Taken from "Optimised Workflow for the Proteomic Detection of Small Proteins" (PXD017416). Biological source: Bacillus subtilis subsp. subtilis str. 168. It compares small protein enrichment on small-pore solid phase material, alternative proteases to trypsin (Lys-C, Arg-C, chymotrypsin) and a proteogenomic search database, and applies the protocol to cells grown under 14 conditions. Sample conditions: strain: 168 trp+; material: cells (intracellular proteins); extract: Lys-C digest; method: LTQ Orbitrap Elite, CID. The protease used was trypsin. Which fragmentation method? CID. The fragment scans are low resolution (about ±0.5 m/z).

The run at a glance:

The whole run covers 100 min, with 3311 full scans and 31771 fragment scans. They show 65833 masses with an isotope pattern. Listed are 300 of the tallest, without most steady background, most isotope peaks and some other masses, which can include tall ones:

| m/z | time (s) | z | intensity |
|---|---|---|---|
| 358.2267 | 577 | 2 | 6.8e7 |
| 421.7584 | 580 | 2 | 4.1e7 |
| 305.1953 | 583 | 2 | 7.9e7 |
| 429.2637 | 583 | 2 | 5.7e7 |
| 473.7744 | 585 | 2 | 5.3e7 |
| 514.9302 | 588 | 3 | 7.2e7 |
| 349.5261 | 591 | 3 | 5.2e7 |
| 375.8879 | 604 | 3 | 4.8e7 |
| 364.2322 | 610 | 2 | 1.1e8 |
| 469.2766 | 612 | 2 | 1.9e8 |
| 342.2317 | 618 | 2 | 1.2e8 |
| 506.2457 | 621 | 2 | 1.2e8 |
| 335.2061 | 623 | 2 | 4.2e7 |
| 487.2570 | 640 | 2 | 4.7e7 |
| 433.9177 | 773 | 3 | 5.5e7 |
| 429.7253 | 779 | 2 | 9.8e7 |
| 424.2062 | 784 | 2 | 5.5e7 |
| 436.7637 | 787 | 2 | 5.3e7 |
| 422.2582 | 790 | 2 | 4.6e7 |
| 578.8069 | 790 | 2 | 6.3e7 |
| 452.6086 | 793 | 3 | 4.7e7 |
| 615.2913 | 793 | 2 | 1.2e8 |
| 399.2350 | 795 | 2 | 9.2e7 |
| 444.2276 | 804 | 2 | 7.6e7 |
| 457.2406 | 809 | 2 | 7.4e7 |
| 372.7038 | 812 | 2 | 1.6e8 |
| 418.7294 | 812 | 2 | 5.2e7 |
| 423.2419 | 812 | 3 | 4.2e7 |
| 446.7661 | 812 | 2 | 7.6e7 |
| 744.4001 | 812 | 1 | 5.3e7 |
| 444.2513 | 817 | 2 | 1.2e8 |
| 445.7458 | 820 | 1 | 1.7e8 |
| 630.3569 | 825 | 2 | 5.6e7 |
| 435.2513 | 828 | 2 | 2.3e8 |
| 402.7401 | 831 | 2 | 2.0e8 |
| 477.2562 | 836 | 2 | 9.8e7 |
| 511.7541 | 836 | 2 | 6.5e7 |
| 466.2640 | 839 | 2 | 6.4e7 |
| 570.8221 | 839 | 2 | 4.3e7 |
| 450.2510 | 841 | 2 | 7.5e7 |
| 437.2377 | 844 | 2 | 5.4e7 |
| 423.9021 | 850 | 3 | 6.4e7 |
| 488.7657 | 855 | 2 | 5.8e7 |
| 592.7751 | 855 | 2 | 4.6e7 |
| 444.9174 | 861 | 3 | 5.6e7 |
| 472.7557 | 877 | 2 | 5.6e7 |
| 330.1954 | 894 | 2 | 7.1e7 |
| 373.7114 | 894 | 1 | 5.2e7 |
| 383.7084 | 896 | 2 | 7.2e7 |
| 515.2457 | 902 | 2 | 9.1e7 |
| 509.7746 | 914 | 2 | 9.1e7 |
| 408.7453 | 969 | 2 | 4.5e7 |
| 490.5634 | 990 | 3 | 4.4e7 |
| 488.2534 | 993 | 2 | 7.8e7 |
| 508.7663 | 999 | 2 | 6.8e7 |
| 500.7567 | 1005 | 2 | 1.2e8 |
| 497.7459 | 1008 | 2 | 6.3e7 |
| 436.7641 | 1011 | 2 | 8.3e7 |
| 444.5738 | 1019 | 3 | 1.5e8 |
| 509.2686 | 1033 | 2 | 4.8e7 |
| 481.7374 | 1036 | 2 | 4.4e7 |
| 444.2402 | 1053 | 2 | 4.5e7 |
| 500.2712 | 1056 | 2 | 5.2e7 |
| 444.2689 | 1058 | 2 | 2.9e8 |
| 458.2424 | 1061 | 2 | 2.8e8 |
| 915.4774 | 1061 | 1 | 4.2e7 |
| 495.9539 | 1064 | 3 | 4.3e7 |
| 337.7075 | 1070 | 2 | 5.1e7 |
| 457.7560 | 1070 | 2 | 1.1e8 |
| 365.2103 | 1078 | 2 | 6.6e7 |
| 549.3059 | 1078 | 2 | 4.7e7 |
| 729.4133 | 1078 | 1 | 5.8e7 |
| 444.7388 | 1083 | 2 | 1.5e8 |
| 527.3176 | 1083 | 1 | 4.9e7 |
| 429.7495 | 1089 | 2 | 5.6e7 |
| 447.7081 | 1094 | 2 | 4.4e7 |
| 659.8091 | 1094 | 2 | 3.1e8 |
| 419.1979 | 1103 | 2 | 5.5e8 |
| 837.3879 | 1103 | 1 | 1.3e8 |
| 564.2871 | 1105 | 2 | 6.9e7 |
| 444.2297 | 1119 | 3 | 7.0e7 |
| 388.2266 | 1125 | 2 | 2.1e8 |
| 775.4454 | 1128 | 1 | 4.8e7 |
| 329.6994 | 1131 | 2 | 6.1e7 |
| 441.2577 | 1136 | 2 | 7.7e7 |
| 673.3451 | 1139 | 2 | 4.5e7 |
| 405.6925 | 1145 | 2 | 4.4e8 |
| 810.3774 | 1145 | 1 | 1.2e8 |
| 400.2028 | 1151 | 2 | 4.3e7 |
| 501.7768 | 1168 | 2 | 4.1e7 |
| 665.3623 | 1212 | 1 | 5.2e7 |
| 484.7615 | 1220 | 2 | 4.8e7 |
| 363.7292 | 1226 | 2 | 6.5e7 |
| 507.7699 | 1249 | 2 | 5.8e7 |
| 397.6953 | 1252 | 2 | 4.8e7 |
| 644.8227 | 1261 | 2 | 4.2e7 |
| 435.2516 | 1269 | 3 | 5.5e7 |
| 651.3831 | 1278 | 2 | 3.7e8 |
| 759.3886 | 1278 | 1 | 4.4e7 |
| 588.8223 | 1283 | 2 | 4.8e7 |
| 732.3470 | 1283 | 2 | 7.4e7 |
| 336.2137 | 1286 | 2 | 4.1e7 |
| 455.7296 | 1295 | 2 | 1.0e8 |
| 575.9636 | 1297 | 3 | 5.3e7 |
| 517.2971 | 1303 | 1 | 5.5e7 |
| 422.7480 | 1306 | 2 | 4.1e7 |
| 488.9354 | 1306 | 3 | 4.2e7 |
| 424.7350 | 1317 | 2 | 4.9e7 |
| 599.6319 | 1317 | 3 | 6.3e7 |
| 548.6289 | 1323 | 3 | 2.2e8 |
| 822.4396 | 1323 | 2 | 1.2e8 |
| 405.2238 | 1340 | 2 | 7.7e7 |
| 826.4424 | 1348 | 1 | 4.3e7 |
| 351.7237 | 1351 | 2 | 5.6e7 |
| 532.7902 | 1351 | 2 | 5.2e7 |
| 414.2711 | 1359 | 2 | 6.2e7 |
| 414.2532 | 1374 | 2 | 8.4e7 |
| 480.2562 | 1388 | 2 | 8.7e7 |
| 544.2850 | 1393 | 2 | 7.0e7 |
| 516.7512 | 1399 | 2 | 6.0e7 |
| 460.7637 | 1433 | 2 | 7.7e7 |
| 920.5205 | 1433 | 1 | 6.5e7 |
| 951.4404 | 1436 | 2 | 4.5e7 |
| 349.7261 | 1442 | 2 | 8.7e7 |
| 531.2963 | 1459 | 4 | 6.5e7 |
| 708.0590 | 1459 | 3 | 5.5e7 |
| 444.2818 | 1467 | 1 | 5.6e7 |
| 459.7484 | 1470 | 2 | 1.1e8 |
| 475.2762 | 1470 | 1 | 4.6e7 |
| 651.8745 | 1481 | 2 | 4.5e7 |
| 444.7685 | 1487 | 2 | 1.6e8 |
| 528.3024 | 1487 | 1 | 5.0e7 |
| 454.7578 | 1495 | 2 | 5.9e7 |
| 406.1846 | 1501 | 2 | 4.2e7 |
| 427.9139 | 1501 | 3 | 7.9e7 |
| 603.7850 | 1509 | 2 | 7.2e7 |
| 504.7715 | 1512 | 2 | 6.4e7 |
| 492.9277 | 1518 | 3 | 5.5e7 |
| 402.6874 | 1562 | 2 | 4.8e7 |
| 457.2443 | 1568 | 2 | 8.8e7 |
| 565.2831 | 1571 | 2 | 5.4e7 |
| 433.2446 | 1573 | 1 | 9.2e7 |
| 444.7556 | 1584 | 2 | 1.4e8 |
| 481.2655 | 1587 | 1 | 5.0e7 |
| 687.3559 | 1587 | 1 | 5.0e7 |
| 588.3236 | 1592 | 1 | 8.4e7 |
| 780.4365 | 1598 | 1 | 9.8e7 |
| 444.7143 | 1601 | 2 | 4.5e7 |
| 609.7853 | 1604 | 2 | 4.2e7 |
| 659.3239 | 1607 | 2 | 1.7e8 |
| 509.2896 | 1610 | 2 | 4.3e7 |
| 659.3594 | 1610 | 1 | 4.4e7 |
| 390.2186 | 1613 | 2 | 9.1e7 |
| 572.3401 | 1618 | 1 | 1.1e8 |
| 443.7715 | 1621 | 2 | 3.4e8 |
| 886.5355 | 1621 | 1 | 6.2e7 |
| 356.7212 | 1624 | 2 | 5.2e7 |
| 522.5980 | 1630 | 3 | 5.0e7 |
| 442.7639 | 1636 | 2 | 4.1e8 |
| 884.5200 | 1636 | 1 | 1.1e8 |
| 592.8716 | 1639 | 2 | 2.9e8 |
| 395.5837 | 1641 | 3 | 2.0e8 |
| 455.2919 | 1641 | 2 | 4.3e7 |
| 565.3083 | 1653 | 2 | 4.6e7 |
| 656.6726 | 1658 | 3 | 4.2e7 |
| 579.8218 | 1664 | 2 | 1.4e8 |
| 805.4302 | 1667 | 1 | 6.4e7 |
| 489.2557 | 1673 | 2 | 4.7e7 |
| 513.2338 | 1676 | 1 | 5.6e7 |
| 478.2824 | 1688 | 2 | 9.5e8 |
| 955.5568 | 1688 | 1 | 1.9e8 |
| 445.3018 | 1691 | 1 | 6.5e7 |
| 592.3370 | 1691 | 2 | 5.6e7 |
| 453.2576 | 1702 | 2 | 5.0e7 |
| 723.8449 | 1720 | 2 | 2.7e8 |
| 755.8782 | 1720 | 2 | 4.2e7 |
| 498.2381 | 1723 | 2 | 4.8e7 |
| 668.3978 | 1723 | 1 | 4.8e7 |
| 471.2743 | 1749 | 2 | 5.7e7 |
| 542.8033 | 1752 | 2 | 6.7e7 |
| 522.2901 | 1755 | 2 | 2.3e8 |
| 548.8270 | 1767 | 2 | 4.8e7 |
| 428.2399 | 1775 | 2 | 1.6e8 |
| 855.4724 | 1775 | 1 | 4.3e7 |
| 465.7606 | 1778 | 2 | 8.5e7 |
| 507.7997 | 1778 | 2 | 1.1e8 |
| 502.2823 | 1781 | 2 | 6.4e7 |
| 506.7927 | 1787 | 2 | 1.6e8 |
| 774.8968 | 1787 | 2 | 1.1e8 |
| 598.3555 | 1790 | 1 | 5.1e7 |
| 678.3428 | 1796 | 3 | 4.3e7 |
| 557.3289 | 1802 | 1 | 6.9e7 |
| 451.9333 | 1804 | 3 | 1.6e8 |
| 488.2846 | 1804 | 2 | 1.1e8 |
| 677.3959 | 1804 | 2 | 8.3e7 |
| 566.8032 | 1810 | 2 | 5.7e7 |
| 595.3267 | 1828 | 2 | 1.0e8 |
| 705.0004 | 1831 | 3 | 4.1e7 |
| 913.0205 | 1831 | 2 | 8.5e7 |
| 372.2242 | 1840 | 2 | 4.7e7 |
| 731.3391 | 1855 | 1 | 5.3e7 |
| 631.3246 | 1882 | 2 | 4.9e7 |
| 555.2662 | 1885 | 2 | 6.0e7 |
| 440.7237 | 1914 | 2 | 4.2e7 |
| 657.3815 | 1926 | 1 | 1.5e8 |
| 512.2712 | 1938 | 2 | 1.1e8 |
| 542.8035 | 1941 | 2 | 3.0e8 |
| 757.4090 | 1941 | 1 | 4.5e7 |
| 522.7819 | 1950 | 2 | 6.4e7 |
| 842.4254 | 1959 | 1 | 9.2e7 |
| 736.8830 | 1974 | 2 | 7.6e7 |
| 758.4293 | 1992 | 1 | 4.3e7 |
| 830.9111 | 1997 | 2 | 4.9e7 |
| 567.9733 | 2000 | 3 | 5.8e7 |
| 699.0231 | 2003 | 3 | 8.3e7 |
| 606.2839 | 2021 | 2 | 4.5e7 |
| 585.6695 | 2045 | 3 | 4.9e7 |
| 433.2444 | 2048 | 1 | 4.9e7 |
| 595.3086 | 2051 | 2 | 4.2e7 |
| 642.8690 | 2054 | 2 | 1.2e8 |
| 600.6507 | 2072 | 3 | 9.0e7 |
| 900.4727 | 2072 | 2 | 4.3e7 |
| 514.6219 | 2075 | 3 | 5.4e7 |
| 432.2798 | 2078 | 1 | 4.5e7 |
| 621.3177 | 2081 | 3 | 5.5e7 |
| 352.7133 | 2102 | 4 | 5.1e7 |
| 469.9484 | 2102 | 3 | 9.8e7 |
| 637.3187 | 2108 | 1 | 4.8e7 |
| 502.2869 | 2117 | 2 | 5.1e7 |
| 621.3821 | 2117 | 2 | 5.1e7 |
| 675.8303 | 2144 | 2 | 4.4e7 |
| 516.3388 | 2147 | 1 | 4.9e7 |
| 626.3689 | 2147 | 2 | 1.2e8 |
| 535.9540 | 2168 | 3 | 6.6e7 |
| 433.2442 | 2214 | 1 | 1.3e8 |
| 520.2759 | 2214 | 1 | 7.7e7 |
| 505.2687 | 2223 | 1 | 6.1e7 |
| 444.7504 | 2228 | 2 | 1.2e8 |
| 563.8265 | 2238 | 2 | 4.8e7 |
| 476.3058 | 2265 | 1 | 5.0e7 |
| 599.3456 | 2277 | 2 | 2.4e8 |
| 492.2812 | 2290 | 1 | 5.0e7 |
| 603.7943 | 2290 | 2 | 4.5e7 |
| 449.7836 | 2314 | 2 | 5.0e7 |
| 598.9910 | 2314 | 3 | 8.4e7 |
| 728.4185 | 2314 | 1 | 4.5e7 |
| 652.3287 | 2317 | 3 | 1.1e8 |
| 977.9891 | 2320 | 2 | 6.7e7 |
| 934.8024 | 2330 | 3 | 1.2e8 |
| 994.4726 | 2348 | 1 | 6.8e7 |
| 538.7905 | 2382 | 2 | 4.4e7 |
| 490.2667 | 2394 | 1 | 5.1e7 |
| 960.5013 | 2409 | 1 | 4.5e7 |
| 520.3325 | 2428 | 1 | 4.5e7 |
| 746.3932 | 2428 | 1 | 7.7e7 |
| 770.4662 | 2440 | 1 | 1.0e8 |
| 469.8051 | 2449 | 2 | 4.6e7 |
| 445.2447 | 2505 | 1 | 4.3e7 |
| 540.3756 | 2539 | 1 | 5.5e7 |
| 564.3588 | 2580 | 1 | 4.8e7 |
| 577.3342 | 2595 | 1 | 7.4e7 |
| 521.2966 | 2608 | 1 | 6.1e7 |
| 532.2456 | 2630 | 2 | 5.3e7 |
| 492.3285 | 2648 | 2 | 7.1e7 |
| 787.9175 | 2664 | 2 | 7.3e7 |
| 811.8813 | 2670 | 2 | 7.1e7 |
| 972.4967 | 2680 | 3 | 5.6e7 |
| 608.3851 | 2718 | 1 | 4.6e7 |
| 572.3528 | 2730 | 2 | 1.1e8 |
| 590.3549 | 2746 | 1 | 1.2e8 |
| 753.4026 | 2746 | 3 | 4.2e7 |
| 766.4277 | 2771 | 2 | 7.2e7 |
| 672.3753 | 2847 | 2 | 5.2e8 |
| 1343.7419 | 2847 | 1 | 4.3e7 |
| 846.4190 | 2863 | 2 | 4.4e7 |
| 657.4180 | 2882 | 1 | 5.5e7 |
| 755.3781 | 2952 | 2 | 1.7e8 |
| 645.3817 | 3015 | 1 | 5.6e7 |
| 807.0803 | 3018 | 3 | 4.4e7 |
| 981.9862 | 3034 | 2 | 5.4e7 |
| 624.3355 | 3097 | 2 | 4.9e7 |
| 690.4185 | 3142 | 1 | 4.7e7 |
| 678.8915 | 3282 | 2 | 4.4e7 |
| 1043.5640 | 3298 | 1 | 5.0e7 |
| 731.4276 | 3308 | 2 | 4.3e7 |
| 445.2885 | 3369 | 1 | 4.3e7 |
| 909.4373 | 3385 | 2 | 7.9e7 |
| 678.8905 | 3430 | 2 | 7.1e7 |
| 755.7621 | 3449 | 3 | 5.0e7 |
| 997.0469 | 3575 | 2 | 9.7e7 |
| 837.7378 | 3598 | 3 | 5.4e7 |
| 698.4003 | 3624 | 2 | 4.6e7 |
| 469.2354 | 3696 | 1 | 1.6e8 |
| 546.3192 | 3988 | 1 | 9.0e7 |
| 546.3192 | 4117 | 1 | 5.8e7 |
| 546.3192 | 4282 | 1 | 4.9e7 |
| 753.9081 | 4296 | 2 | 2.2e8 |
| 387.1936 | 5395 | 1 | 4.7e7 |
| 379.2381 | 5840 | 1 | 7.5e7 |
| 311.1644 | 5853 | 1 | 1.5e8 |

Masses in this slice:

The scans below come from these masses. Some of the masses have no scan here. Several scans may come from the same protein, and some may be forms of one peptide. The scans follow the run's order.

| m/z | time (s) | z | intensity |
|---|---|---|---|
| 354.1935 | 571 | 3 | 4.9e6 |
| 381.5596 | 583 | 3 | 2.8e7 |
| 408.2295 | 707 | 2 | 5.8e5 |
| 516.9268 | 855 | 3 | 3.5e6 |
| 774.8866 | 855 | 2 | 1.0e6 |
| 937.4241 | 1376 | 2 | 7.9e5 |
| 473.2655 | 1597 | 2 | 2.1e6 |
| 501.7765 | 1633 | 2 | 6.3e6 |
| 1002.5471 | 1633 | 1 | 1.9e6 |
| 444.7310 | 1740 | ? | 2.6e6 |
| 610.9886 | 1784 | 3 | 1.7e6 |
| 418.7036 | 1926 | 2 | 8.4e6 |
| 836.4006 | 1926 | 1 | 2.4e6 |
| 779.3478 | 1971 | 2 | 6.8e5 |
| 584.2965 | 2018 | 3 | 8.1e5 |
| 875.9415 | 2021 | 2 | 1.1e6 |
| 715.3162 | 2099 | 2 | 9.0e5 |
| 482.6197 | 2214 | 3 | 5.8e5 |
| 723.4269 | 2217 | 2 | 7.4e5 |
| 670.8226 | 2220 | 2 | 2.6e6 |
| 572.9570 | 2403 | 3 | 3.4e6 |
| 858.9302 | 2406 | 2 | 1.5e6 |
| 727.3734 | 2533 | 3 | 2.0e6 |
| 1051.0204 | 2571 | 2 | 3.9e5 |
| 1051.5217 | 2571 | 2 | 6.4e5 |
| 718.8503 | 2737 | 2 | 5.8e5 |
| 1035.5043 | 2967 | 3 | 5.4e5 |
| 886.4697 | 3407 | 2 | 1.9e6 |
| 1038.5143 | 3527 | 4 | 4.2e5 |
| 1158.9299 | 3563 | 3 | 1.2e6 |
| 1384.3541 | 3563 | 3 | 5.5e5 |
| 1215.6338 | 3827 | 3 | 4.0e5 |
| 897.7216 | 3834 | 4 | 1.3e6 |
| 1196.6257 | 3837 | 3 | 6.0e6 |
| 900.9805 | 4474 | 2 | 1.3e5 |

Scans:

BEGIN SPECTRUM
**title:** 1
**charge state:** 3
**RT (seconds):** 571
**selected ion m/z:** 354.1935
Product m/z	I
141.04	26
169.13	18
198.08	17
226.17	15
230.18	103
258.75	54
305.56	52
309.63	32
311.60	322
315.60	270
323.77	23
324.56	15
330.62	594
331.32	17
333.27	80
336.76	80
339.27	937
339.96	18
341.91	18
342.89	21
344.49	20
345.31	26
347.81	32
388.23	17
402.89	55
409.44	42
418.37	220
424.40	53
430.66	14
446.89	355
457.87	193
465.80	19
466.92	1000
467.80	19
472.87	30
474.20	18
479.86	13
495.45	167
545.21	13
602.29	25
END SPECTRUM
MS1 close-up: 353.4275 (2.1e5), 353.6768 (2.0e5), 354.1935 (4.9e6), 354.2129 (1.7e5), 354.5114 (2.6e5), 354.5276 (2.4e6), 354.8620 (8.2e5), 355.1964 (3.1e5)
Identified fragments: no ion series assigned
Top hit: not identified

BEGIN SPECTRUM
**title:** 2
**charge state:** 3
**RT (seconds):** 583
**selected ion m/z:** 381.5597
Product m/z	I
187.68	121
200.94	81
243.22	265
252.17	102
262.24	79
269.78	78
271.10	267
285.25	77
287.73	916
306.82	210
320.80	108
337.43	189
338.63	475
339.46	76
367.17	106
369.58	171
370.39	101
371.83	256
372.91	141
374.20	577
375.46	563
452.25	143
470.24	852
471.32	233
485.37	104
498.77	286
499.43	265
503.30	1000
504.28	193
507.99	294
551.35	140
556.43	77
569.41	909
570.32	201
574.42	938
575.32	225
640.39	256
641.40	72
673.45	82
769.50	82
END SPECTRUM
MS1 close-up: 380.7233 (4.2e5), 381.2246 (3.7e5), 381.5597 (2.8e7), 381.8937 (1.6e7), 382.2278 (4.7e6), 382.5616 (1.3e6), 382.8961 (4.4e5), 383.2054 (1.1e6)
Identified fragments:
y3 +ARK 374.20
y3^2 187.68
y4 +E 503.30
y4^2 252.17
y5 +A 574.42
y5^2 287.73
y6 +V 673.45
y6^2 337.43
y9^3 +RIA 338.63
b4 470.24
b5 +V 569.41
b6 +A 640.39
b6^2 320.80
b7 +E 769.50
y5-H2O 556.43
b4-H2O 452.25
b5-H2O 551.35
b4 M+1 471.32
y4 M+1 504.28
b5 M+1 570.32
y5 M+1 575.32
b6 M+1 641.40
Top hit: ERIAVAEARK, probability 99%
Protein: Small ribosomal subunit protein uS2 (rpsB, P21464)

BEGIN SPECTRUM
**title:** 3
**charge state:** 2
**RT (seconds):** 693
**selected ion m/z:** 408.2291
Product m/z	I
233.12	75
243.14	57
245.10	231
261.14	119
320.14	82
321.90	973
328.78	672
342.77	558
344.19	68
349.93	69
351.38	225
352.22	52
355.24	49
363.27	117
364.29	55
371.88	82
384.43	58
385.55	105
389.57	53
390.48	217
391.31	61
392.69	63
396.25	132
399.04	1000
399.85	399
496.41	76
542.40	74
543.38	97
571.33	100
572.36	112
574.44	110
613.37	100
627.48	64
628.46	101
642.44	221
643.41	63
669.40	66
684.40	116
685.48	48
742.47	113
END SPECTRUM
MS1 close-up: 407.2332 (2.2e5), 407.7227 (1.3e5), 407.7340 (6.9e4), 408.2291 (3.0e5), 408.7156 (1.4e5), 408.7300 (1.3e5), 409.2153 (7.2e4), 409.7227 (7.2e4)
Identified fragments: no ion series assigned
Top hit: no confident match

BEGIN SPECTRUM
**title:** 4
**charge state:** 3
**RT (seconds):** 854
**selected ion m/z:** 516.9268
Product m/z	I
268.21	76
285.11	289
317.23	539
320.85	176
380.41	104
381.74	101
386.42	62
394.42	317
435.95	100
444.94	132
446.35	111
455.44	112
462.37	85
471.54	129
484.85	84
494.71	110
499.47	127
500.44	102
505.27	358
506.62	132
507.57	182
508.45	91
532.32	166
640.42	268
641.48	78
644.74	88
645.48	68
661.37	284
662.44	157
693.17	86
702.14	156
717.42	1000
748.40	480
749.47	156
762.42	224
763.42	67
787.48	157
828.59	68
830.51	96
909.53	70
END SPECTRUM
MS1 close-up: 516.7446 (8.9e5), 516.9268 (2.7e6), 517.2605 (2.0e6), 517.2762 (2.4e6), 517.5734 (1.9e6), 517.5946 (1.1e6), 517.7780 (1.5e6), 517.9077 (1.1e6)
Identified fragments:
y4 532.32
y5 +E 661.37
y6 +T 762.42
y6^2 381.74
y7 +F 909.53
y7^2 455.44
y12^3 484.85
b6 640.42
b6^2 320.85
b7 +F 787.48
b7^2 394.42
b8^2 +T 444.94
b12^2 702.14
y7-H2O^2 446.35
y12-H2O^2 717.42
b8-H2O^2 435.95
b6 M+1 641.48
y5 M+1 662.44
y6 M+1 763.42
Top hit: PARSVEFTEEQQK, probability 85%
Protein: Ribosome-binding ATPase YchF (ychF, P37518)

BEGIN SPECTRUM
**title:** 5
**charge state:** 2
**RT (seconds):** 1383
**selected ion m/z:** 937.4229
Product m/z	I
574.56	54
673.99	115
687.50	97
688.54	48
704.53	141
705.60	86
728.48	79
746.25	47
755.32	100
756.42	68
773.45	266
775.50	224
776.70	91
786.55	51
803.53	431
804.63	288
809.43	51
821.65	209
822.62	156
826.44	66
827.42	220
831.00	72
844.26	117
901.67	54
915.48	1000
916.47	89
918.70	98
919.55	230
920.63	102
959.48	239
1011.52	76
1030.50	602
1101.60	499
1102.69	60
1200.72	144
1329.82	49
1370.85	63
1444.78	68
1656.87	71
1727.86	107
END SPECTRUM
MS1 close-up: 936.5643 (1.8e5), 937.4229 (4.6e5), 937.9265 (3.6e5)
Identified fragments:
y9 915.48
y10 +D 1030.50
y11 +A 1101.60
y13 +EV 1329.82
y14 +D 1444.78
y16^2 +SE 831.00
b7 773.45
b8 +A 844.26
b9 +D 959.48
b16 1656.87
b17 +A 1727.86
b7-H2O 755.32
b8-H2O 826.44
b8-NH3 827.42
y12 or b12 1200.72
y9 M+1 916.47
y11 M+1 1102.69
Top hit: NVSEDEVADPSGNENVAK, probability 99%
Protein: Ribosome-binding ATPase YchF (ychF, P37518)

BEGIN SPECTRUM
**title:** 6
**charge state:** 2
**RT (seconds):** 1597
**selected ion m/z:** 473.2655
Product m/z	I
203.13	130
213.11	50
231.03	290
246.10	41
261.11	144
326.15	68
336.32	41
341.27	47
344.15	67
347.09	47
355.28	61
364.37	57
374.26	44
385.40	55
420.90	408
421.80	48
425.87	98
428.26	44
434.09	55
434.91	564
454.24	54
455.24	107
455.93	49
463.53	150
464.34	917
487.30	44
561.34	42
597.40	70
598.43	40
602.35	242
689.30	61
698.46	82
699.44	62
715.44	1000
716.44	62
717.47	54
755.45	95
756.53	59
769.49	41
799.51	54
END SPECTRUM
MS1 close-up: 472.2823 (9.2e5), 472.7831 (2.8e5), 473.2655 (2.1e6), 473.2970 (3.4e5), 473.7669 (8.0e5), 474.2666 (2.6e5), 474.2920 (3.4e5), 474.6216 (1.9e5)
Identified fragments:
y3 +VQK 374.26
y4 +I 487.30
y5 +D 602.35
y6 +L 715.44
b2 +TE 231.03
b3 +L 344.15
b7 799.51
y6-NH3 698.46
b2-H2O 213.11
b3-H2O 326.15
a2 203.13
p-H2O^2 464.34
y6 M+1 716.44
Top hit: TELDIVQK, probability 99%
Protein: Protein RecA (recA, P16971)

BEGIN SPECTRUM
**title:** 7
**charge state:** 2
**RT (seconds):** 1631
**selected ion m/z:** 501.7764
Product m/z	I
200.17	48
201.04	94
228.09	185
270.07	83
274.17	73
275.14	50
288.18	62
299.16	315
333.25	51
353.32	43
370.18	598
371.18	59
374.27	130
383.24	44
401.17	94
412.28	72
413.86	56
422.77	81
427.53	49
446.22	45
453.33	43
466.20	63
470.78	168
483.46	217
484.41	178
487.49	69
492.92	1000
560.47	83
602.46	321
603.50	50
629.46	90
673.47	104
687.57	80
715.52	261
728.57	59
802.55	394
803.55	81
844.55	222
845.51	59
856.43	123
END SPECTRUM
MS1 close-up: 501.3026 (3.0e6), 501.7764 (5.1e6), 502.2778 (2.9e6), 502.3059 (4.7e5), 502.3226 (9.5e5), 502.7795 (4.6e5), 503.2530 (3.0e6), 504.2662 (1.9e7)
Compared with scan 6, the neutral mass is about 57.02 Da heavier. Recurring here: that scan's y3, y4, y5 and y6. Shifted by that mass: that scan's b2 to 288.18 (b3 here), b3 to 401.17 (b4 here), b7 to 856.43 (b8 here).
Identified fragments:
y3 +VQK 374.27
y4 +I 487.49
y5 +D 602.46
y6 +L 715.52
y7 +E 844.55
y7^2 422.77
b3 +GTE 288.18
b4 +L 401.17
b6 +DI 629.46
b7 +V 728.57
b8 +Q 856.43
b3-H2O 270.07
b4-H2O 383.24
p-H2O^2 492.92
y5 M+1 603.50
y7 M+1 845.51
Top hit: GTELDIVQK, probability 99%
Protein: Protein RecA (recA, P16971)

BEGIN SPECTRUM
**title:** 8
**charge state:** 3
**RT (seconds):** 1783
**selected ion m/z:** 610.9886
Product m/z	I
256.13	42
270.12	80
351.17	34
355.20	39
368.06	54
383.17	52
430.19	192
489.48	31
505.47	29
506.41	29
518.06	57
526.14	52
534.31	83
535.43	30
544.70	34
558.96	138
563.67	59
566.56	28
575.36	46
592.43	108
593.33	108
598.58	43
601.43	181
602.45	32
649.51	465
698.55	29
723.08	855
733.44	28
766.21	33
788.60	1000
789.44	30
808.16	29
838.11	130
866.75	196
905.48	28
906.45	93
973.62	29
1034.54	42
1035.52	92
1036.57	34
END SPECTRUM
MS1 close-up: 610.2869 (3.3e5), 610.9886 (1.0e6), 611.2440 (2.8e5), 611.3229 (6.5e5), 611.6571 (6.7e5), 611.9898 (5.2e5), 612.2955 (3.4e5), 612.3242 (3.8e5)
Identified fragments:
y6 601.43
y7 +P 698.55
y13^2 649.51
y14^2 +F 723.08
y15^2 +M 788.60
y16^2 +V 838.11
y17^2 +G 866.75
b3 +VGV 256.13
b5 +MF 534.31
b5 M+1 535.43
y6 M+1 602.45
Top hit: VGVMFGNPETTPGGRALK, probability 99%
Protein: Protein RecA (recA, P16971)

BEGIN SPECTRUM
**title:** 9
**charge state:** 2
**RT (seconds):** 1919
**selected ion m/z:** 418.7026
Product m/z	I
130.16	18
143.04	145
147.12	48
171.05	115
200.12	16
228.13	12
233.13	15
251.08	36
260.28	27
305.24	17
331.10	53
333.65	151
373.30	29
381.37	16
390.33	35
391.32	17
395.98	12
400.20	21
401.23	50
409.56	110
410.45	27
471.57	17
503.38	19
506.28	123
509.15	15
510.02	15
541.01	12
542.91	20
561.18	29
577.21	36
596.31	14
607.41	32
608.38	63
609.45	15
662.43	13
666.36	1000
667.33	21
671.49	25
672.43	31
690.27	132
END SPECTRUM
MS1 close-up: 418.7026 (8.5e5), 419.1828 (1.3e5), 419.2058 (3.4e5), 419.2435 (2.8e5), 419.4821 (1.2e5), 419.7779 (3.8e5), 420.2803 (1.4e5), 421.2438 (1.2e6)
Identified fragments:
y1 +K 147.12
y3 +AL 331.10
b4 506.28
b6 +AL 690.27
b3-H2O 373.30
b6-H2O 672.43
p-H2O^2 409.56
Top hit: QMMDALK, probability 95%
Protein: Protein RibT (ribT, P17622)

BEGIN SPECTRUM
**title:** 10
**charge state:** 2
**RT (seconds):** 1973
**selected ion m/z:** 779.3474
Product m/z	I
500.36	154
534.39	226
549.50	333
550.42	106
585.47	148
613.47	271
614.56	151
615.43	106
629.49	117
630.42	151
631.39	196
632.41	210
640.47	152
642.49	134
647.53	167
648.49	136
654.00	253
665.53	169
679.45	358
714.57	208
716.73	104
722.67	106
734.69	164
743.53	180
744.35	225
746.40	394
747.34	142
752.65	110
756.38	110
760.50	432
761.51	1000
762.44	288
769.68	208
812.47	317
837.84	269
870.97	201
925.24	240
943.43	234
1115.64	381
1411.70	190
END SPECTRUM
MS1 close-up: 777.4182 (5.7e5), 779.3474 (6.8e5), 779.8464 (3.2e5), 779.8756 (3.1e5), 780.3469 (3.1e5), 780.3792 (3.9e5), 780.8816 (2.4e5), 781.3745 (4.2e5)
Identified fragments:
y6 640.47
y8 +GD 812.47
y9 +M 943.43
y11 +GD 1115.64
y13^2 +IE 679.45
b5 500.36
b7 +DM 746.40
b14 1411.70
y11-H2O^2 549.50
b7 M+1 747.34
Top hit: AEIEGDMGDSHVGLQ, probability 99%
Protein: Protein RecA (recA, P16971)

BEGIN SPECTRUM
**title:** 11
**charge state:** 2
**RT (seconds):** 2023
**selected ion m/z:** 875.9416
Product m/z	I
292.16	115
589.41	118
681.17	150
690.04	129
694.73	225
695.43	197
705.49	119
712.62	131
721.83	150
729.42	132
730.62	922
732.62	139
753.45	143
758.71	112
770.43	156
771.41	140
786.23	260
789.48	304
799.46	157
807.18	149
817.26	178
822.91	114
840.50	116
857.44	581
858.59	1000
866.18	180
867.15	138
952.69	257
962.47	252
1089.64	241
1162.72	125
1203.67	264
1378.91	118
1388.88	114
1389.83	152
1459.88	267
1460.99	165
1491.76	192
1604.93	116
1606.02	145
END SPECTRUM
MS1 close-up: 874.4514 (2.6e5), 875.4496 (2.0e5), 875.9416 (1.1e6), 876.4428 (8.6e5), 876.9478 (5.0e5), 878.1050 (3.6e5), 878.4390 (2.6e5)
Identified fragments:
y5 589.41
y7 +SI 789.48
y8 +Y 952.69
y9 +H 1089.64
y10 +N 1203.67
y13 +GGA 1388.88
y14 +A 1459.88
y14^2 730.62
b2 +YQ 292.16
b8 799.46
b9 +Y 962.47
b11 +SI 1162.72
b13^2 +SE 690.04
b14 +L 1491.76
b15 +L 1604.93
y14 M+1 1460.99
Top hit: YQAGGANHYSISELLK, probability 99%
Protein: General stress protein 14 (ywrO, P80871)

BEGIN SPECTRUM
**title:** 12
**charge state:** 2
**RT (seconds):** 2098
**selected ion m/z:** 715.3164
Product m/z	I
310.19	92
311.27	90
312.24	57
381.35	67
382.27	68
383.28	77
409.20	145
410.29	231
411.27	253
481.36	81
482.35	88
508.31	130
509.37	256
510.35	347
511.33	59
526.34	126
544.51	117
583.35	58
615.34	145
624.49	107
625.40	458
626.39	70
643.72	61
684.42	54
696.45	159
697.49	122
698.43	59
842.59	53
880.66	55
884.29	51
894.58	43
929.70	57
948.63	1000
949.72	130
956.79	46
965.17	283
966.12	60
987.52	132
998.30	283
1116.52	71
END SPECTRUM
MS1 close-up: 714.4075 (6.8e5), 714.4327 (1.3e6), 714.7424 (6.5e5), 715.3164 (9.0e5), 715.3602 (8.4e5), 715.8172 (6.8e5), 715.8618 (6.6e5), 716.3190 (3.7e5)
Identified fragments:
y7 684.42
y10 +GDM 987.52
y11 +E 1116.52
b6 615.34
b5-H2O 482.35
Top hit: AEIEGDMGDSHVGL, probability 80%
Protein: Protein RecA (recA, P16971), if the peptide is right

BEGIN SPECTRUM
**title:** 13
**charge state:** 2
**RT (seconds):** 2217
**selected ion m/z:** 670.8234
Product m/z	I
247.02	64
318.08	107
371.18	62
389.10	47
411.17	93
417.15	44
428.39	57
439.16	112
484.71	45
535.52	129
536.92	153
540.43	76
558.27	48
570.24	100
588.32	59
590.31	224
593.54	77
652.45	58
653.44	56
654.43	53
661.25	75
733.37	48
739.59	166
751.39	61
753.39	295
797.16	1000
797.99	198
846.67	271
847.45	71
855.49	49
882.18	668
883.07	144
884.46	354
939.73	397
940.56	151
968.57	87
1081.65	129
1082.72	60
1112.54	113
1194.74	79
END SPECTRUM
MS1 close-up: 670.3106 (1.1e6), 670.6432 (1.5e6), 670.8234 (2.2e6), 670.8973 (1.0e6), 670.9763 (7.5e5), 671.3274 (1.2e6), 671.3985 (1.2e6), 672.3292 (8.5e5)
Identified fragments:
y6 590.31
y7 +Y 753.39
y8 +M 884.46
y10 +DI 1112.54
b5 588.32
b6 +Y 751.39
b4-H2O 439.16
b5-H2O 570.24
b6-H2O 733.37
Top hit: EVDIMYGEGISK, probability 90%
Protein: Protein RecA (recA, P16971)

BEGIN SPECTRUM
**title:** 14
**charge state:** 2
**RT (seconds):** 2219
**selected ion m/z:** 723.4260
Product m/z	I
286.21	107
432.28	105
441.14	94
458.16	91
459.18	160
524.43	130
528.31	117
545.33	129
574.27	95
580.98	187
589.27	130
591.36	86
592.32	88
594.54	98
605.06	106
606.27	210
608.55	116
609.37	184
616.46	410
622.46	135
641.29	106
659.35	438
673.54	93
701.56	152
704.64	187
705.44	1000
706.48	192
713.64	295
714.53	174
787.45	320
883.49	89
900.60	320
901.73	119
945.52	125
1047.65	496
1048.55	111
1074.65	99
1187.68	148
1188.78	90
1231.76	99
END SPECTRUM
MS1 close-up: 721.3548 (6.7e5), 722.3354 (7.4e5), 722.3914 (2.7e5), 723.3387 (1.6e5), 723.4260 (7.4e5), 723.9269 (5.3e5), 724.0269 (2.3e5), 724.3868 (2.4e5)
Identified fragments:
y3 +REK 432.28
y4 +I 545.33
y5 +Q 673.54
y6 +N 787.45
y7 +I 900.60
y8 +F 1047.65
y8^2 524.43
y9^2 +I 580.98
y10 +A 1231.76
y10^2 616.46
b3 +TIA 286.21
b6 +IFI 659.35
b5-H2O or y4-NH3 528.31
b8-H2O or y7-NH3 883.49
y7 M+1 901.73
y8 M+1 1048.55
Top hit: TIAIFINQIREK, probability 99%
Protein: Protein RecA (recA, P16971)

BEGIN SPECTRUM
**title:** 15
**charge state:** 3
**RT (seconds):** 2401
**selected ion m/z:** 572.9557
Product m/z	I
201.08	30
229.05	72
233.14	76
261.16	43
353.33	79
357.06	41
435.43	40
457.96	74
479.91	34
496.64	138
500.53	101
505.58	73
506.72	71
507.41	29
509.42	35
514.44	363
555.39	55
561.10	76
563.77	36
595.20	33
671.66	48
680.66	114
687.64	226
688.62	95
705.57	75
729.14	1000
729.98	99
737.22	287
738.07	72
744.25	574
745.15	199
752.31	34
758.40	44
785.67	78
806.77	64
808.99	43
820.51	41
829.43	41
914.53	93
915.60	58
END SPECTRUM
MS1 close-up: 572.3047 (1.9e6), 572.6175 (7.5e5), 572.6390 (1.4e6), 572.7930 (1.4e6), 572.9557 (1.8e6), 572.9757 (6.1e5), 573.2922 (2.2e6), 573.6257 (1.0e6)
Identified fragments:
y4 509.42
y6 +PV 705.57
y6^2 353.33
y7 +D 820.51
y13^2 729.14
b2 +FI 261.16
b10^2 555.39
a2 233.14
Top hit: FIDAEHALDPVYAQK, probability 99%
Protein: Protein RecA (recA, P16971)

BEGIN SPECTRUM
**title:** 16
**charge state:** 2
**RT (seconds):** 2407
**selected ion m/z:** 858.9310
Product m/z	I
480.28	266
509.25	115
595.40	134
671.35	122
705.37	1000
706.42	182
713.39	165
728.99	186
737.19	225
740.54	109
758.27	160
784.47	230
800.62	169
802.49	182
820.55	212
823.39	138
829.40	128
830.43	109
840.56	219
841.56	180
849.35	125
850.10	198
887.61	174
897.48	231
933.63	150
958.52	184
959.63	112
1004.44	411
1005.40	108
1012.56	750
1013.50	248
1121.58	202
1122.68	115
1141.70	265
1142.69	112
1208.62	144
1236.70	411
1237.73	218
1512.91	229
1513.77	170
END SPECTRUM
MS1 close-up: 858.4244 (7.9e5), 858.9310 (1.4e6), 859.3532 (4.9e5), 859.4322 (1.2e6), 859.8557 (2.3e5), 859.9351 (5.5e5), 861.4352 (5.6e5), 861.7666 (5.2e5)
Same neutral mass as scan 15, in a different charge state and at about the same time. Shared peaks include scan 15's y4, y6, y7 and y13^2.
Identified fragments:
y4 509.25
y6 +PV 705.37
y7 +D 820.55
y8 +L 933.63
y9 +A 1004.44
y10 +H 1141.70
y12^2 +AE 671.35
y13^2 +D 728.99
b6 713.39
b7 +A 784.47
b8 +L 897.48
b9 +D 1012.56
b11 +PV 1208.62
y7-H2O 802.49
p-H2O^2 850.10
y6 M+1 706.42
y9 M+1 1005.40
b9 M+1 1013.50
y10 M+1 1142.69
Top hit: FIDAEHALDPVYAQK, probability 99%
Protein: Protein RecA (recA, P16971)

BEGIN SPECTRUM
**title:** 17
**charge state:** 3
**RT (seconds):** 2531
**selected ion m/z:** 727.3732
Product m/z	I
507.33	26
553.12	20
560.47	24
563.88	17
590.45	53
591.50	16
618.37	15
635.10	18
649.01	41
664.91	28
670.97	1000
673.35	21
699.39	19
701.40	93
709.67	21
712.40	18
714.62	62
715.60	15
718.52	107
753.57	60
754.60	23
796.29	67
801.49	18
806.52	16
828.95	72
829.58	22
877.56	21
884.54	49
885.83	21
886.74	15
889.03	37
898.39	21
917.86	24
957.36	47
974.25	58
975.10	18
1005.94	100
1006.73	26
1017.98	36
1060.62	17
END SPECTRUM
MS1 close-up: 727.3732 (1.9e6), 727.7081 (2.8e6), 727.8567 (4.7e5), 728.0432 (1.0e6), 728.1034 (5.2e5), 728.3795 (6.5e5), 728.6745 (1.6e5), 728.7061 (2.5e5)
Compared with scan 13, this peptide measures about 839.47 Da heavier. Recurring here: that scan's y6, y7 and y8.
Identified fragments:
y6 590.45
y7 +Y 753.57
y8 +M 884.54
y17^2 957.36
y18^2 +P 1005.94
b12^2 649.01
b13^2 +M 714.62
b14^2 +Y 796.29
b16^2 +GE 889.03
b18^2 +GI 974.25
y12^2 or y18^3 670.97
y6 M+1 591.50
y7 M+1 754.60
Top hit: VAPPFRTAEVDIMYGEGISK, probability 99%
Protein: Protein RecA (recA, P16971)

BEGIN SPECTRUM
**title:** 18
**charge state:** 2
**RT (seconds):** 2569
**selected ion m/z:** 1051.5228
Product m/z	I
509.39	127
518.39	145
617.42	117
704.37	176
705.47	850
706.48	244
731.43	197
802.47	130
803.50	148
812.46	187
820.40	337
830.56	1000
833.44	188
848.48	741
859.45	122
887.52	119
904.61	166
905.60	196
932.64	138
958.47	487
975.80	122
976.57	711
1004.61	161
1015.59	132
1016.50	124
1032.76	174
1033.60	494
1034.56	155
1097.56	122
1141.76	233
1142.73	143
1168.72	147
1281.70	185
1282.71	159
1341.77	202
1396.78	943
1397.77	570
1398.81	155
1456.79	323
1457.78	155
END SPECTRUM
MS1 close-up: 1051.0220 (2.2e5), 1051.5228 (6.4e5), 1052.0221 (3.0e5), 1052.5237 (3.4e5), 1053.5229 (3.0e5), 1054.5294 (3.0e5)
Identified fragments:
y4 509.39
y6 +PV 705.47
y7 +D 820.40
y9 +AL 1004.61
y10 +H 1141.76
y12 +AE 1341.77
y13 +D 1456.79
b11 1097.56
b12 +A 1168.72
b13 +L 1281.70
b14 +D 1396.78
y7-H2O 802.47
a7 617.42
a9 or y7-NH3 803.50
y6 M+1 706.48
y10 M+1 1142.73
b13 M+1 1282.71
b14 M+1 1397.77
y13 M+1 1457.78
Top hit: GGQAAFIDAEHALDPVYAQK with an M+1 precursor, probability 90%
Protein: Protein RecA (recA, P16971)

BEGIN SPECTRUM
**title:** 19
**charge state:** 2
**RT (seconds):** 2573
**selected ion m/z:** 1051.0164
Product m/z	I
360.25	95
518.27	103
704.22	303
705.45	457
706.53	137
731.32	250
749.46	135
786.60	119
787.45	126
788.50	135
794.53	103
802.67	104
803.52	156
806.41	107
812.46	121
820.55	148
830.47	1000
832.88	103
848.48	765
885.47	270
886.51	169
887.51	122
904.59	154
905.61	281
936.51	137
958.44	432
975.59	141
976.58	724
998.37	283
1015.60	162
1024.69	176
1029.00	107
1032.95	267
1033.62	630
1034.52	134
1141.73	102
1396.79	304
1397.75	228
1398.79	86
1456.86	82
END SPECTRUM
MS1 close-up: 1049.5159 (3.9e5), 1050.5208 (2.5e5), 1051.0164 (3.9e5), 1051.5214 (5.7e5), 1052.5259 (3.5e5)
Against scan 16, this peptide measures about 384.17 Da heavier. Shared peaks include scan 16's y6, y7 and y10. Shifted by that mass: that scan's b9 to 1396.79 (b14 here).
Identified fragments:
y6 705.45
y7 +D 820.55
y10 +HAL 1141.73
y13 +DAE 1456.86
b14 1396.79
a9 or y7-NH3 803.52
y6 M+1 706.53
b14 M+1 1397.75
Top hit: GGQAAFIDAEHALDPVYAQK, probability 60%
Protein: Protein RecA (recA, P16971), if the peptide is right

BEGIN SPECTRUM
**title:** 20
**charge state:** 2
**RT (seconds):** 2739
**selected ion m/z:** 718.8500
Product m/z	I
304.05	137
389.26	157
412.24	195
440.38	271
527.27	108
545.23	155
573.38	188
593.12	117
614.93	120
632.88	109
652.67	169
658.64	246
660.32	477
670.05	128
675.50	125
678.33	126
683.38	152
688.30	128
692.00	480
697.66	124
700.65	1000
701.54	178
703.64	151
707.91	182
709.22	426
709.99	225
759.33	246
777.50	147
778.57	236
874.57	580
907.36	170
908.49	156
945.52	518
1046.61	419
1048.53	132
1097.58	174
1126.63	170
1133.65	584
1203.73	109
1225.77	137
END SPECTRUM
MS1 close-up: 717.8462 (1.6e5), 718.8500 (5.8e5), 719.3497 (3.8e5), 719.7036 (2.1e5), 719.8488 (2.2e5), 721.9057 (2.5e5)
Identified fragments:
y3 +LEK 389.26
y5 +AI 573.38
y6 +S 660.32
y8 +DV 874.57
y9 +A 945.52
y10 +T 1046.61
y11 +S 1133.65
y12^2 +M 632.88
b3 +DGM 304.05
b7 678.33
b11 1048.53
b6-H2O 545.23
a10 907.36
b8-H2O or y7 759.33
Top hit: DGMSTADVSAILEK, probability 99%
Protein: Uncharacterized protein YqzC (yqzC, O32023)

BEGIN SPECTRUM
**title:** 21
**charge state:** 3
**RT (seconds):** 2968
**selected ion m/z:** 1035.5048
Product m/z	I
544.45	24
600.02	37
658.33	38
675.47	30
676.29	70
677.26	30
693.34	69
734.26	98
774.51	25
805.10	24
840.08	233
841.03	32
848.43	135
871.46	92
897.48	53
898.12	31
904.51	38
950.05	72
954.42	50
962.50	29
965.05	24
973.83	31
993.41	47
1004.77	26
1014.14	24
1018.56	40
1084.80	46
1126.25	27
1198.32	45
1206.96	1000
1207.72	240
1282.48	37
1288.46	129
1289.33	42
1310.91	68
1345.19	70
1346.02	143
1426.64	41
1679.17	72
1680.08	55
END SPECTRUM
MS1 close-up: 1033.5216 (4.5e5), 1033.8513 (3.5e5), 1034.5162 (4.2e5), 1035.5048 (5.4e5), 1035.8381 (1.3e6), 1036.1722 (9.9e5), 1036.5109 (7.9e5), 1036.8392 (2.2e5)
Identified fragments:
y4 544.45
y6 +DD 774.51
y7 +P 871.46
y13^2 734.26
y15^2 +PN 840.08
y18^2 +TID 1004.77
y19^2 +C[Carbamidomethyl] 1084.80
y21^2 +PF 1206.96
y22^2 +Y 1288.46
y23^2 +N 1345.19
y25^3 +SA 950.05
b7 693.34
b13 1426.64
b7-NH3 676.29
b7-NH3 M+1 677.26
Top hit: GAESANYPFC[Carbamidomethyl]TIDPNVGIVEVPDDRLQK, probability 90%
Protein: Ribosome-binding ATPase YchF (ychF, P37518)

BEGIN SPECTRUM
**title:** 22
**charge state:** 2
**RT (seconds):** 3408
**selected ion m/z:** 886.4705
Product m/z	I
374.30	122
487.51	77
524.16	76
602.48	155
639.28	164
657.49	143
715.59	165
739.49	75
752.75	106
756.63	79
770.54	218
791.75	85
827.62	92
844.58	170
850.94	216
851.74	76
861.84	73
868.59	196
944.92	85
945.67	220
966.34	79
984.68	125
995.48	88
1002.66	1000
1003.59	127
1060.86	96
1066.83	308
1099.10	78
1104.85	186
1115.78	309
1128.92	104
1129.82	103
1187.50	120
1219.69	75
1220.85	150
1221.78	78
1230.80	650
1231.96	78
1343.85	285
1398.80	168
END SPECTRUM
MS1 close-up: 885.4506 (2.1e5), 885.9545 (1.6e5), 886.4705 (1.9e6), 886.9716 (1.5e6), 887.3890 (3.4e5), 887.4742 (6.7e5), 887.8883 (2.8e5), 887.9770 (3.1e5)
Against scan 7, the neutral mass is about 769.39 Da heavier. Shared peaks include scan 7's y3, y4, y5, y6 and y7. Shifted by that mass: scan 7's b6 to 1398.80 (b13 here).
Identified fragments:
y3 +VQK 374.30
y4 +I 487.51
y5 +D 602.48
y6 +L 715.59
y7 +E 844.58
y8 +T 945.67
y9 +G 1002.66
y10 +L 1115.78
y11 +D 1230.80
y12 +I 1343.85
b6 657.49
b7 +L 770.54
b13 1398.80
y9-H2O 984.68
b6-H2O 639.28
b8 or y7-NH3 827.62
y9 M+1 1003.59
y11 M+1 1231.96
Top hit: EGEIIDLGTELDIVQK, probability 99%
Protein: Protein RecA (recA, P16971)

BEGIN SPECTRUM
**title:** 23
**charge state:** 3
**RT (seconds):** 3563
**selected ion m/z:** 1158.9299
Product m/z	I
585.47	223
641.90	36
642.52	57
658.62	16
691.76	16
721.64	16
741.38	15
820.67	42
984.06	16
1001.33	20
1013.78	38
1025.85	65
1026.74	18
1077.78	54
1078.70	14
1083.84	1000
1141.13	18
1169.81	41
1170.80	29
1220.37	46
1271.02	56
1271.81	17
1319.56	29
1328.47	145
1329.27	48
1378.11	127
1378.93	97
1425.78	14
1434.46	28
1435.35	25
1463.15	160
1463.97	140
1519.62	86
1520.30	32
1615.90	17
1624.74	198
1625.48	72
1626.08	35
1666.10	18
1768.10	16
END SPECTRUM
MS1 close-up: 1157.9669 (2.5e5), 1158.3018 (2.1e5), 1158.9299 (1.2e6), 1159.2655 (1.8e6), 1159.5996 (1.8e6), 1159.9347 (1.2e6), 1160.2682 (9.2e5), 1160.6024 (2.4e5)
Identified fragments:
y9 1001.33
y11 +PA 1169.81
y11^2 585.47
y12^2 +I 641.90
y19^2 1025.85
y22^2 +NC[Carbamidomethyl]D 1220.37
y23^2 +T 1271.02
y24^2 +D 1328.47
y25^2 +V 1378.11
y26^2 +I 1434.46
y27^2 +G 1463.15
y28^2 +I 1519.62
y30^2 +PI 1624.74
b8 820.67
b13 1425.78
y11 M+1 1170.80
Top hit: NIPIIGIVDTNC[Carbamidomethyl]DPDEIDVVIPANDDAIRAVK, probability 90%
Protein: Small ribosomal subunit protein uS2 (rpsB, P21464)

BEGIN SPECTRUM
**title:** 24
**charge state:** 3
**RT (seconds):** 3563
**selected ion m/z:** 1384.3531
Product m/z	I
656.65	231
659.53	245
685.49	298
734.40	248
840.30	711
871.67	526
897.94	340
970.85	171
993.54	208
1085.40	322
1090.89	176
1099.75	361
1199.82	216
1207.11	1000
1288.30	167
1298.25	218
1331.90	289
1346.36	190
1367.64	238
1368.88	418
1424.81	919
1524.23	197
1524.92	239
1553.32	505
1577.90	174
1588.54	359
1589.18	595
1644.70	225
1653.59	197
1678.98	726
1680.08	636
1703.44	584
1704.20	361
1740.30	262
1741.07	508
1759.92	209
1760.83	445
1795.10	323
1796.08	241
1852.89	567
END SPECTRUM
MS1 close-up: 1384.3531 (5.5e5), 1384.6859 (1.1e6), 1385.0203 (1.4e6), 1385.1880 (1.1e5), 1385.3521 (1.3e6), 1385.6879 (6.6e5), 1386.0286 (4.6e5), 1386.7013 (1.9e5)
Compared with scan 21, this peptide measures about 1046.54 Da heavier. Shared peaks include scan 21's y7, y13^2, y15^2, y21^2 and y22^2.
Identified fragments:
y5 659.53
y7 +PD 871.67
y8 +V 970.85
y9 +E 1099.75
y11^2 +IV 656.65
y12 +G 1368.88
y13^2 +V 734.40
y15 +PN 1678.98
y15^2 840.30
y21^2 1207.11
y22^2 +Y 1288.30
y27^2 1524.23
y29^2 +AG 1588.54
y33^2 1795.10
y15 M+1 1680.08
Top hit: STLFNAITQAGAESANYPFC[Carbamidomethyl]TIDPNVGIVEVPDDRLQK, probability 90%
Protein: Ribosome-binding ATPase YchF (ychF, P37518)

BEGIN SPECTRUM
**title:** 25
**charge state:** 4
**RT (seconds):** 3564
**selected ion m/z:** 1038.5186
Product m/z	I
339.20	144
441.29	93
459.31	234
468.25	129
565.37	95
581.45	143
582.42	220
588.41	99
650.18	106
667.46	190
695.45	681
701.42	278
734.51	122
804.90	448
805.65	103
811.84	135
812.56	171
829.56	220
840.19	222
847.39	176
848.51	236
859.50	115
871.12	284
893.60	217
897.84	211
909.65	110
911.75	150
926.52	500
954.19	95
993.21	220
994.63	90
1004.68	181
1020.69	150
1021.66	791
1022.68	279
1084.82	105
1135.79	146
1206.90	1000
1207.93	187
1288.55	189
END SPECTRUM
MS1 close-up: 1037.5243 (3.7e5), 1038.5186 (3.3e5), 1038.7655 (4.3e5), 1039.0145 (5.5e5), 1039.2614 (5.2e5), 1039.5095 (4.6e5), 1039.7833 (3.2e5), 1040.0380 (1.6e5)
The same neutral mass as scan 24, at another charge and at about the same time. Shared peaks include that scan's y13^2, y15^2, y21^2 and y22^2.
Identified fragments:
y13^2 734.51
y15^2 +PN 840.19
y17^2 +ID 954.19
y18^2 +T 1004.68
y19^2 +C[Carbamidomethyl] 1084.82
y21^2 +PF 1206.90
y21^3 804.90
y22^2 +Y 1288.55
y31^3 1135.79
b8 848.51
Top hit: STLFNAITQAGAESANYPFC[Carbamidomethyl]TIDPNVGIVEVPDDRLQK, probability 90%
Protein: Ribosome-binding ATPase YchF (ychF, P37518)

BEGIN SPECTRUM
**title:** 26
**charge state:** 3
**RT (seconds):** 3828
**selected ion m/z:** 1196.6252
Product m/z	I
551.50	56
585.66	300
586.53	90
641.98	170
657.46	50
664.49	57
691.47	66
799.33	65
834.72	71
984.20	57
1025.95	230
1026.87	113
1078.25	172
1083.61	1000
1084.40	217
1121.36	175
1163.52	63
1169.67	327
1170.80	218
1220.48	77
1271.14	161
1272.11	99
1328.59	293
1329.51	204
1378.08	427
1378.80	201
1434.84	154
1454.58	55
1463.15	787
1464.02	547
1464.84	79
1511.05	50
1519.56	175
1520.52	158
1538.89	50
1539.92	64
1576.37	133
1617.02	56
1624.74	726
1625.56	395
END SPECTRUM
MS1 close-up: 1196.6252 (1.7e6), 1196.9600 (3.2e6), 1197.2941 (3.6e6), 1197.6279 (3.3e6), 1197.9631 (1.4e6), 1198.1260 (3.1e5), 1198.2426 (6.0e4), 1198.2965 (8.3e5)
Compared with scan 23, the neutral mass is about 113.09 Da heavier. Recurring here: that scan's y12^2, y19^2, y22^2, y24^2, y25^2, y27^2, y28^2 and y30^2. Moved by the same mass: scan 23's b13 to 1538.89 (b14 here).
Identified fragments:
y6 657.46
y11 1169.67
y11^2 585.66
y12^2 +I 641.98
y13^2 +V 691.47
y19^2 1025.95
y21^2 +C[Carbamidomethyl]D 1163.52
y22^2 +N 1220.48
y24^2 +DT 1328.59
y25^2 +V 1378.08
y27^2 +GI 1463.15
y28^2 +I 1519.56
y30^2 +PI 1624.74
y31^3 +I 1121.36
b5 551.50
b6 +I 664.49
b8 +GI 834.72
b14 1538.89
y11 M+1 1170.80
Top hit: LNIPIIGIVDTNC[Carbamidomethyl]DPDEIDVVIPANDDAIRAVK, probability 90%
Protein: Small ribosomal subunit protein uS2 (rpsB, P21464)

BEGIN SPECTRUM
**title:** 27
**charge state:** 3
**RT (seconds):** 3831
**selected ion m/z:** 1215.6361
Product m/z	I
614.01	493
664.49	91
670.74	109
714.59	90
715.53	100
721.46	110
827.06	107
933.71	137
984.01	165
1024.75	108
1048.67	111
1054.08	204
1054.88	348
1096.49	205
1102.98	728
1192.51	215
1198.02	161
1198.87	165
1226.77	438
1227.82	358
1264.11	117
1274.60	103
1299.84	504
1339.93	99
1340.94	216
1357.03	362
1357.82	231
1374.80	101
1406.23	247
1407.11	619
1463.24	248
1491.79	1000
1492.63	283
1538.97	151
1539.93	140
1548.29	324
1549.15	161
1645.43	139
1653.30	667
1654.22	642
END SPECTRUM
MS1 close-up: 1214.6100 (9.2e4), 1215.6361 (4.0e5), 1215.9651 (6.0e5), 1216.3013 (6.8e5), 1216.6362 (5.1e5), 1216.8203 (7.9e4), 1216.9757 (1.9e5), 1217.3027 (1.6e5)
Identified fragments:
y11 1226.77
y11^2 614.01
y12 +I 1339.93
y12^2 670.74
y19^2 1054.08
y24^2 1357.03
y25^2 +V 1406.23
y30^2 1653.30
b6 664.49
b7 +G 721.46
b9 +IV 933.71
b10 +D 1048.67
b12 +TN 1264.11
b14 +C[Carbamidomethyl]D 1538.97
b19^2 1054.88
y15^2 or y22-H2O^3 827.06
y11 M+1 1227.82
b14 M+1 1539.93
Top hit: LNIPIIGIVDTNC[Carbamidomethyl]DPDEIDVVIPANDD[Carbamidomethyl]AIRAVK, probability 15% or LNIPIIGIVDTNC[Carbamidomethyl]DPDEIDVVIPAND[Carbamidomethyl]DAIRAVK, probability 15%
Protein: Small ribosomal subunit protein uS2 (rpsB, P21464), if the peptide is right

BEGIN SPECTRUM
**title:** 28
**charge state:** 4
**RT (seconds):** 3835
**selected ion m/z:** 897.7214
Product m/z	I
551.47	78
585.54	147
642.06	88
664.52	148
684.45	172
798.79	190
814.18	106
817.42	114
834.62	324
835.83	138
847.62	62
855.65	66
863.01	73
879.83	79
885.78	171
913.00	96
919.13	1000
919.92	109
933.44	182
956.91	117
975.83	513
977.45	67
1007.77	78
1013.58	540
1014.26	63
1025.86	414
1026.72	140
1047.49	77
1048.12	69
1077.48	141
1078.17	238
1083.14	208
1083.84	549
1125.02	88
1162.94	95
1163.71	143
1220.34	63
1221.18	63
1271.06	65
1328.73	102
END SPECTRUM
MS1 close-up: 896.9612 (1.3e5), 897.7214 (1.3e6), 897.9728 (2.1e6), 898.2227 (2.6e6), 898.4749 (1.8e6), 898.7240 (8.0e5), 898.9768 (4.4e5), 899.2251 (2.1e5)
Same neutral mass as scan 26, at another charge and at about the same time. Recurring here: scan 26's b5, b6, b8, y11^2, y12^2, y19^2 and y22^2.
Identified fragments:
y11^2 585.54
y12^2 +I 642.06
y15^2 +DVV 798.79
y18^2 +DEI 977.45
y19^2 +P 1025.86
y19^3 684.45
y20^2 +D 1083.14
y21^2 +C[Carbamidomethyl] 1162.94
y22^2 +N 1220.34
y22^3 814.18
y23^2 +T 1271.06
y23^3 847.62
y25^3 +VD 919.13
y26^3 +I 956.91
y27^3 +G 975.83
y28^3 +I 1013.58
b5 551.47
b6 +I 664.52
b8 +GI 834.62
b9 +V 933.44
Top hit: LNIPIIGIVDTNC[Carbamidomethyl]DPDEIDVVIPANDDAIRAVK, probability 90%
Protein: Small ribosomal subunit protein uS2 (rpsB, P21464)

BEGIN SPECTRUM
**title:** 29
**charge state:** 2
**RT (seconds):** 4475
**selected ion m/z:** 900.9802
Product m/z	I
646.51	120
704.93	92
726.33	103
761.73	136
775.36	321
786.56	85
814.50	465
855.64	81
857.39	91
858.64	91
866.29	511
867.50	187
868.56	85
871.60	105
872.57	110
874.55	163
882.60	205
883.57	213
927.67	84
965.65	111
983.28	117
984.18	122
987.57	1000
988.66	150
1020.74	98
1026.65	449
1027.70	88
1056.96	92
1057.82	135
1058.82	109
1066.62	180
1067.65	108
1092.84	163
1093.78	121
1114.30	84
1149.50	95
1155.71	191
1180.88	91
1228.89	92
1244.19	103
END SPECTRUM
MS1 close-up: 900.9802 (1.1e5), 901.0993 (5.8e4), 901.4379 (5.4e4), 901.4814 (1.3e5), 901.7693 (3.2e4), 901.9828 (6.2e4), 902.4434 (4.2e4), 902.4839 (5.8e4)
Identified fragments:
y6 646.51
y7 +E 775.36
y8 +V 874.55
y9 +L 987.57
y12 +AAV 1228.89
b8 814.50
b9 +L 927.67
b10 +V 1026.65
b11 +E 1155.71
y9 M+1 988.66
b10 M+1 1027.70
Top hit: WGSEIAAVLVEPIVGNF, probability 80%
Protein: Glutamate-1-semialdehyde 2,1-aminomutase 2 (gsaB, P71084), if the peptide is right

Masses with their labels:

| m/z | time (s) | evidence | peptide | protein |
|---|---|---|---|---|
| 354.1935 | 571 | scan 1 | no label | - |
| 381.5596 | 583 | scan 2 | ERIAVAEARK | rpsB |
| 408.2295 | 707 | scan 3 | no label | - |
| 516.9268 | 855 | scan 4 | PARSVEFTEEQQK | ychF |
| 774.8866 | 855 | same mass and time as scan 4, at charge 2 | PARSVEFTEEQQK | ychF |
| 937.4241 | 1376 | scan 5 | NVSEDEVADPSGNENVAK | ychF |
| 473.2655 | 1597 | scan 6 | TELDIVQK | recA |
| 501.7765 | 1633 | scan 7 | GTELDIVQK | recA |
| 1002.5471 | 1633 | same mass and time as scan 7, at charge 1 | GTELDIVQK | recA |
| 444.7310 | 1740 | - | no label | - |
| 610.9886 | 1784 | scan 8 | VGVMFGNPETTPGGRALK | recA |
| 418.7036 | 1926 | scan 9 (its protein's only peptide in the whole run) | QMMDALK | ribT (rests on one peptide) |
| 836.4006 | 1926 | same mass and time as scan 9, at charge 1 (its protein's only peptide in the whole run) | QMMDALK | ribT (rests on one peptide) |
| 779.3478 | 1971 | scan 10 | AEIEGDMGDSHVGLQ | recA |
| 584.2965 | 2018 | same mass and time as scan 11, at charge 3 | YQAGGANHYSISELLK | ywrO |
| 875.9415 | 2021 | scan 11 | YQAGGANHYSISELLK | ywrO |
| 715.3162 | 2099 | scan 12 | AEIEGDMGDSHVGL (uncertain) | recA, if the peptide is right |
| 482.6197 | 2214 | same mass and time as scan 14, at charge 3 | TIAIFINQIREK | recA |
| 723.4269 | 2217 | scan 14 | TIAIFINQIREK | recA |
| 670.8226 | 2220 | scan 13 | EVDIMYGEGISK | recA |
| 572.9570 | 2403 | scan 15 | FIDAEHALDPVYAQK | recA |
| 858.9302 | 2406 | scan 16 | FIDAEHALDPVYAQK | recA |
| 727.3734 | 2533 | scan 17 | VAPPFRTAEVDIMYGEGISK | recA |
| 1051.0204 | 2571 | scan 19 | GGQAAFIDAEHALDPVYAQK (uncertain) | recA, if the peptide is right |
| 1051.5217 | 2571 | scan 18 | GGQAAFIDAEHALDPVYAQK with an M+1 precursor | recA |
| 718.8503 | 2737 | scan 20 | DGMSTADVSAILEK | yqzC |
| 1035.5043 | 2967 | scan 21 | GAESANYPFC[Carbamidomethyl]TIDPNVGIVEVPDDRLQK | ychF |
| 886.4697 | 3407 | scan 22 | EGEIIDLGTELDIVQK | recA |
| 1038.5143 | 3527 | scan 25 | STLFNAITQAGAESANYPFC[Carbamidomethyl]TIDPNVGIVEVPDDRLQK | ychF |
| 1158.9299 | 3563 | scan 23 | NIPIIGIVDTNC[Carbamidomethyl]DPDEIDVVIPANDDAIRAVK | rpsB |
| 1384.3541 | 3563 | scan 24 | STLFNAITQAGAESANYPFC[Carbamidomethyl]TIDPNVGIVEVPDDRLQK | ychF |
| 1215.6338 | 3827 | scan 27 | LNIPIIGIVDTNC[Carbamidomethyl]DPDEIDVVIPANDD[Carbamidomethyl]AIRAVK (only a guess) | rpsB, if the peptide is right |
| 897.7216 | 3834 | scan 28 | LNIPIIGIVDTNC[Carbamidomethyl]DPDEIDVVIPANDDAIRAVK | rpsB |
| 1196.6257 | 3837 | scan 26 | LNIPIIGIVDTNC[Carbamidomethyl]DPDEIDVVIPANDDAIRAVK | rpsB |
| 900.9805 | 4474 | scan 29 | WGSEIAAVLVEPIVGNF (uncertain) | gsaB, if the peptide is right |

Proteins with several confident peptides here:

- Scans 2, 23, 26 and 28: 3 peptides of Small ribosomal subunit protein uS2 (rpsB, P21464). These scans cover residues 169-211 of its 246 residues. Scan 27 may belong here too.
- Scans 4, 5, 21, 24 and 25: 4 peptides of Ribosome-binding ATPase YchF (ychF, P37518). These scans cover residues 16-53, 177-189 and 207-224 of its 366 residues.
- Scans 6, 7, 8, 10, 13, 14, 15, 16, 17, 18 and 22: 10 peptides of Protein RecA (recA, P16971). These scans cover residues 85-104, 151-165, 185-214 and 249-284 of its 348 residues. Scans 12 and 19 may belong here too.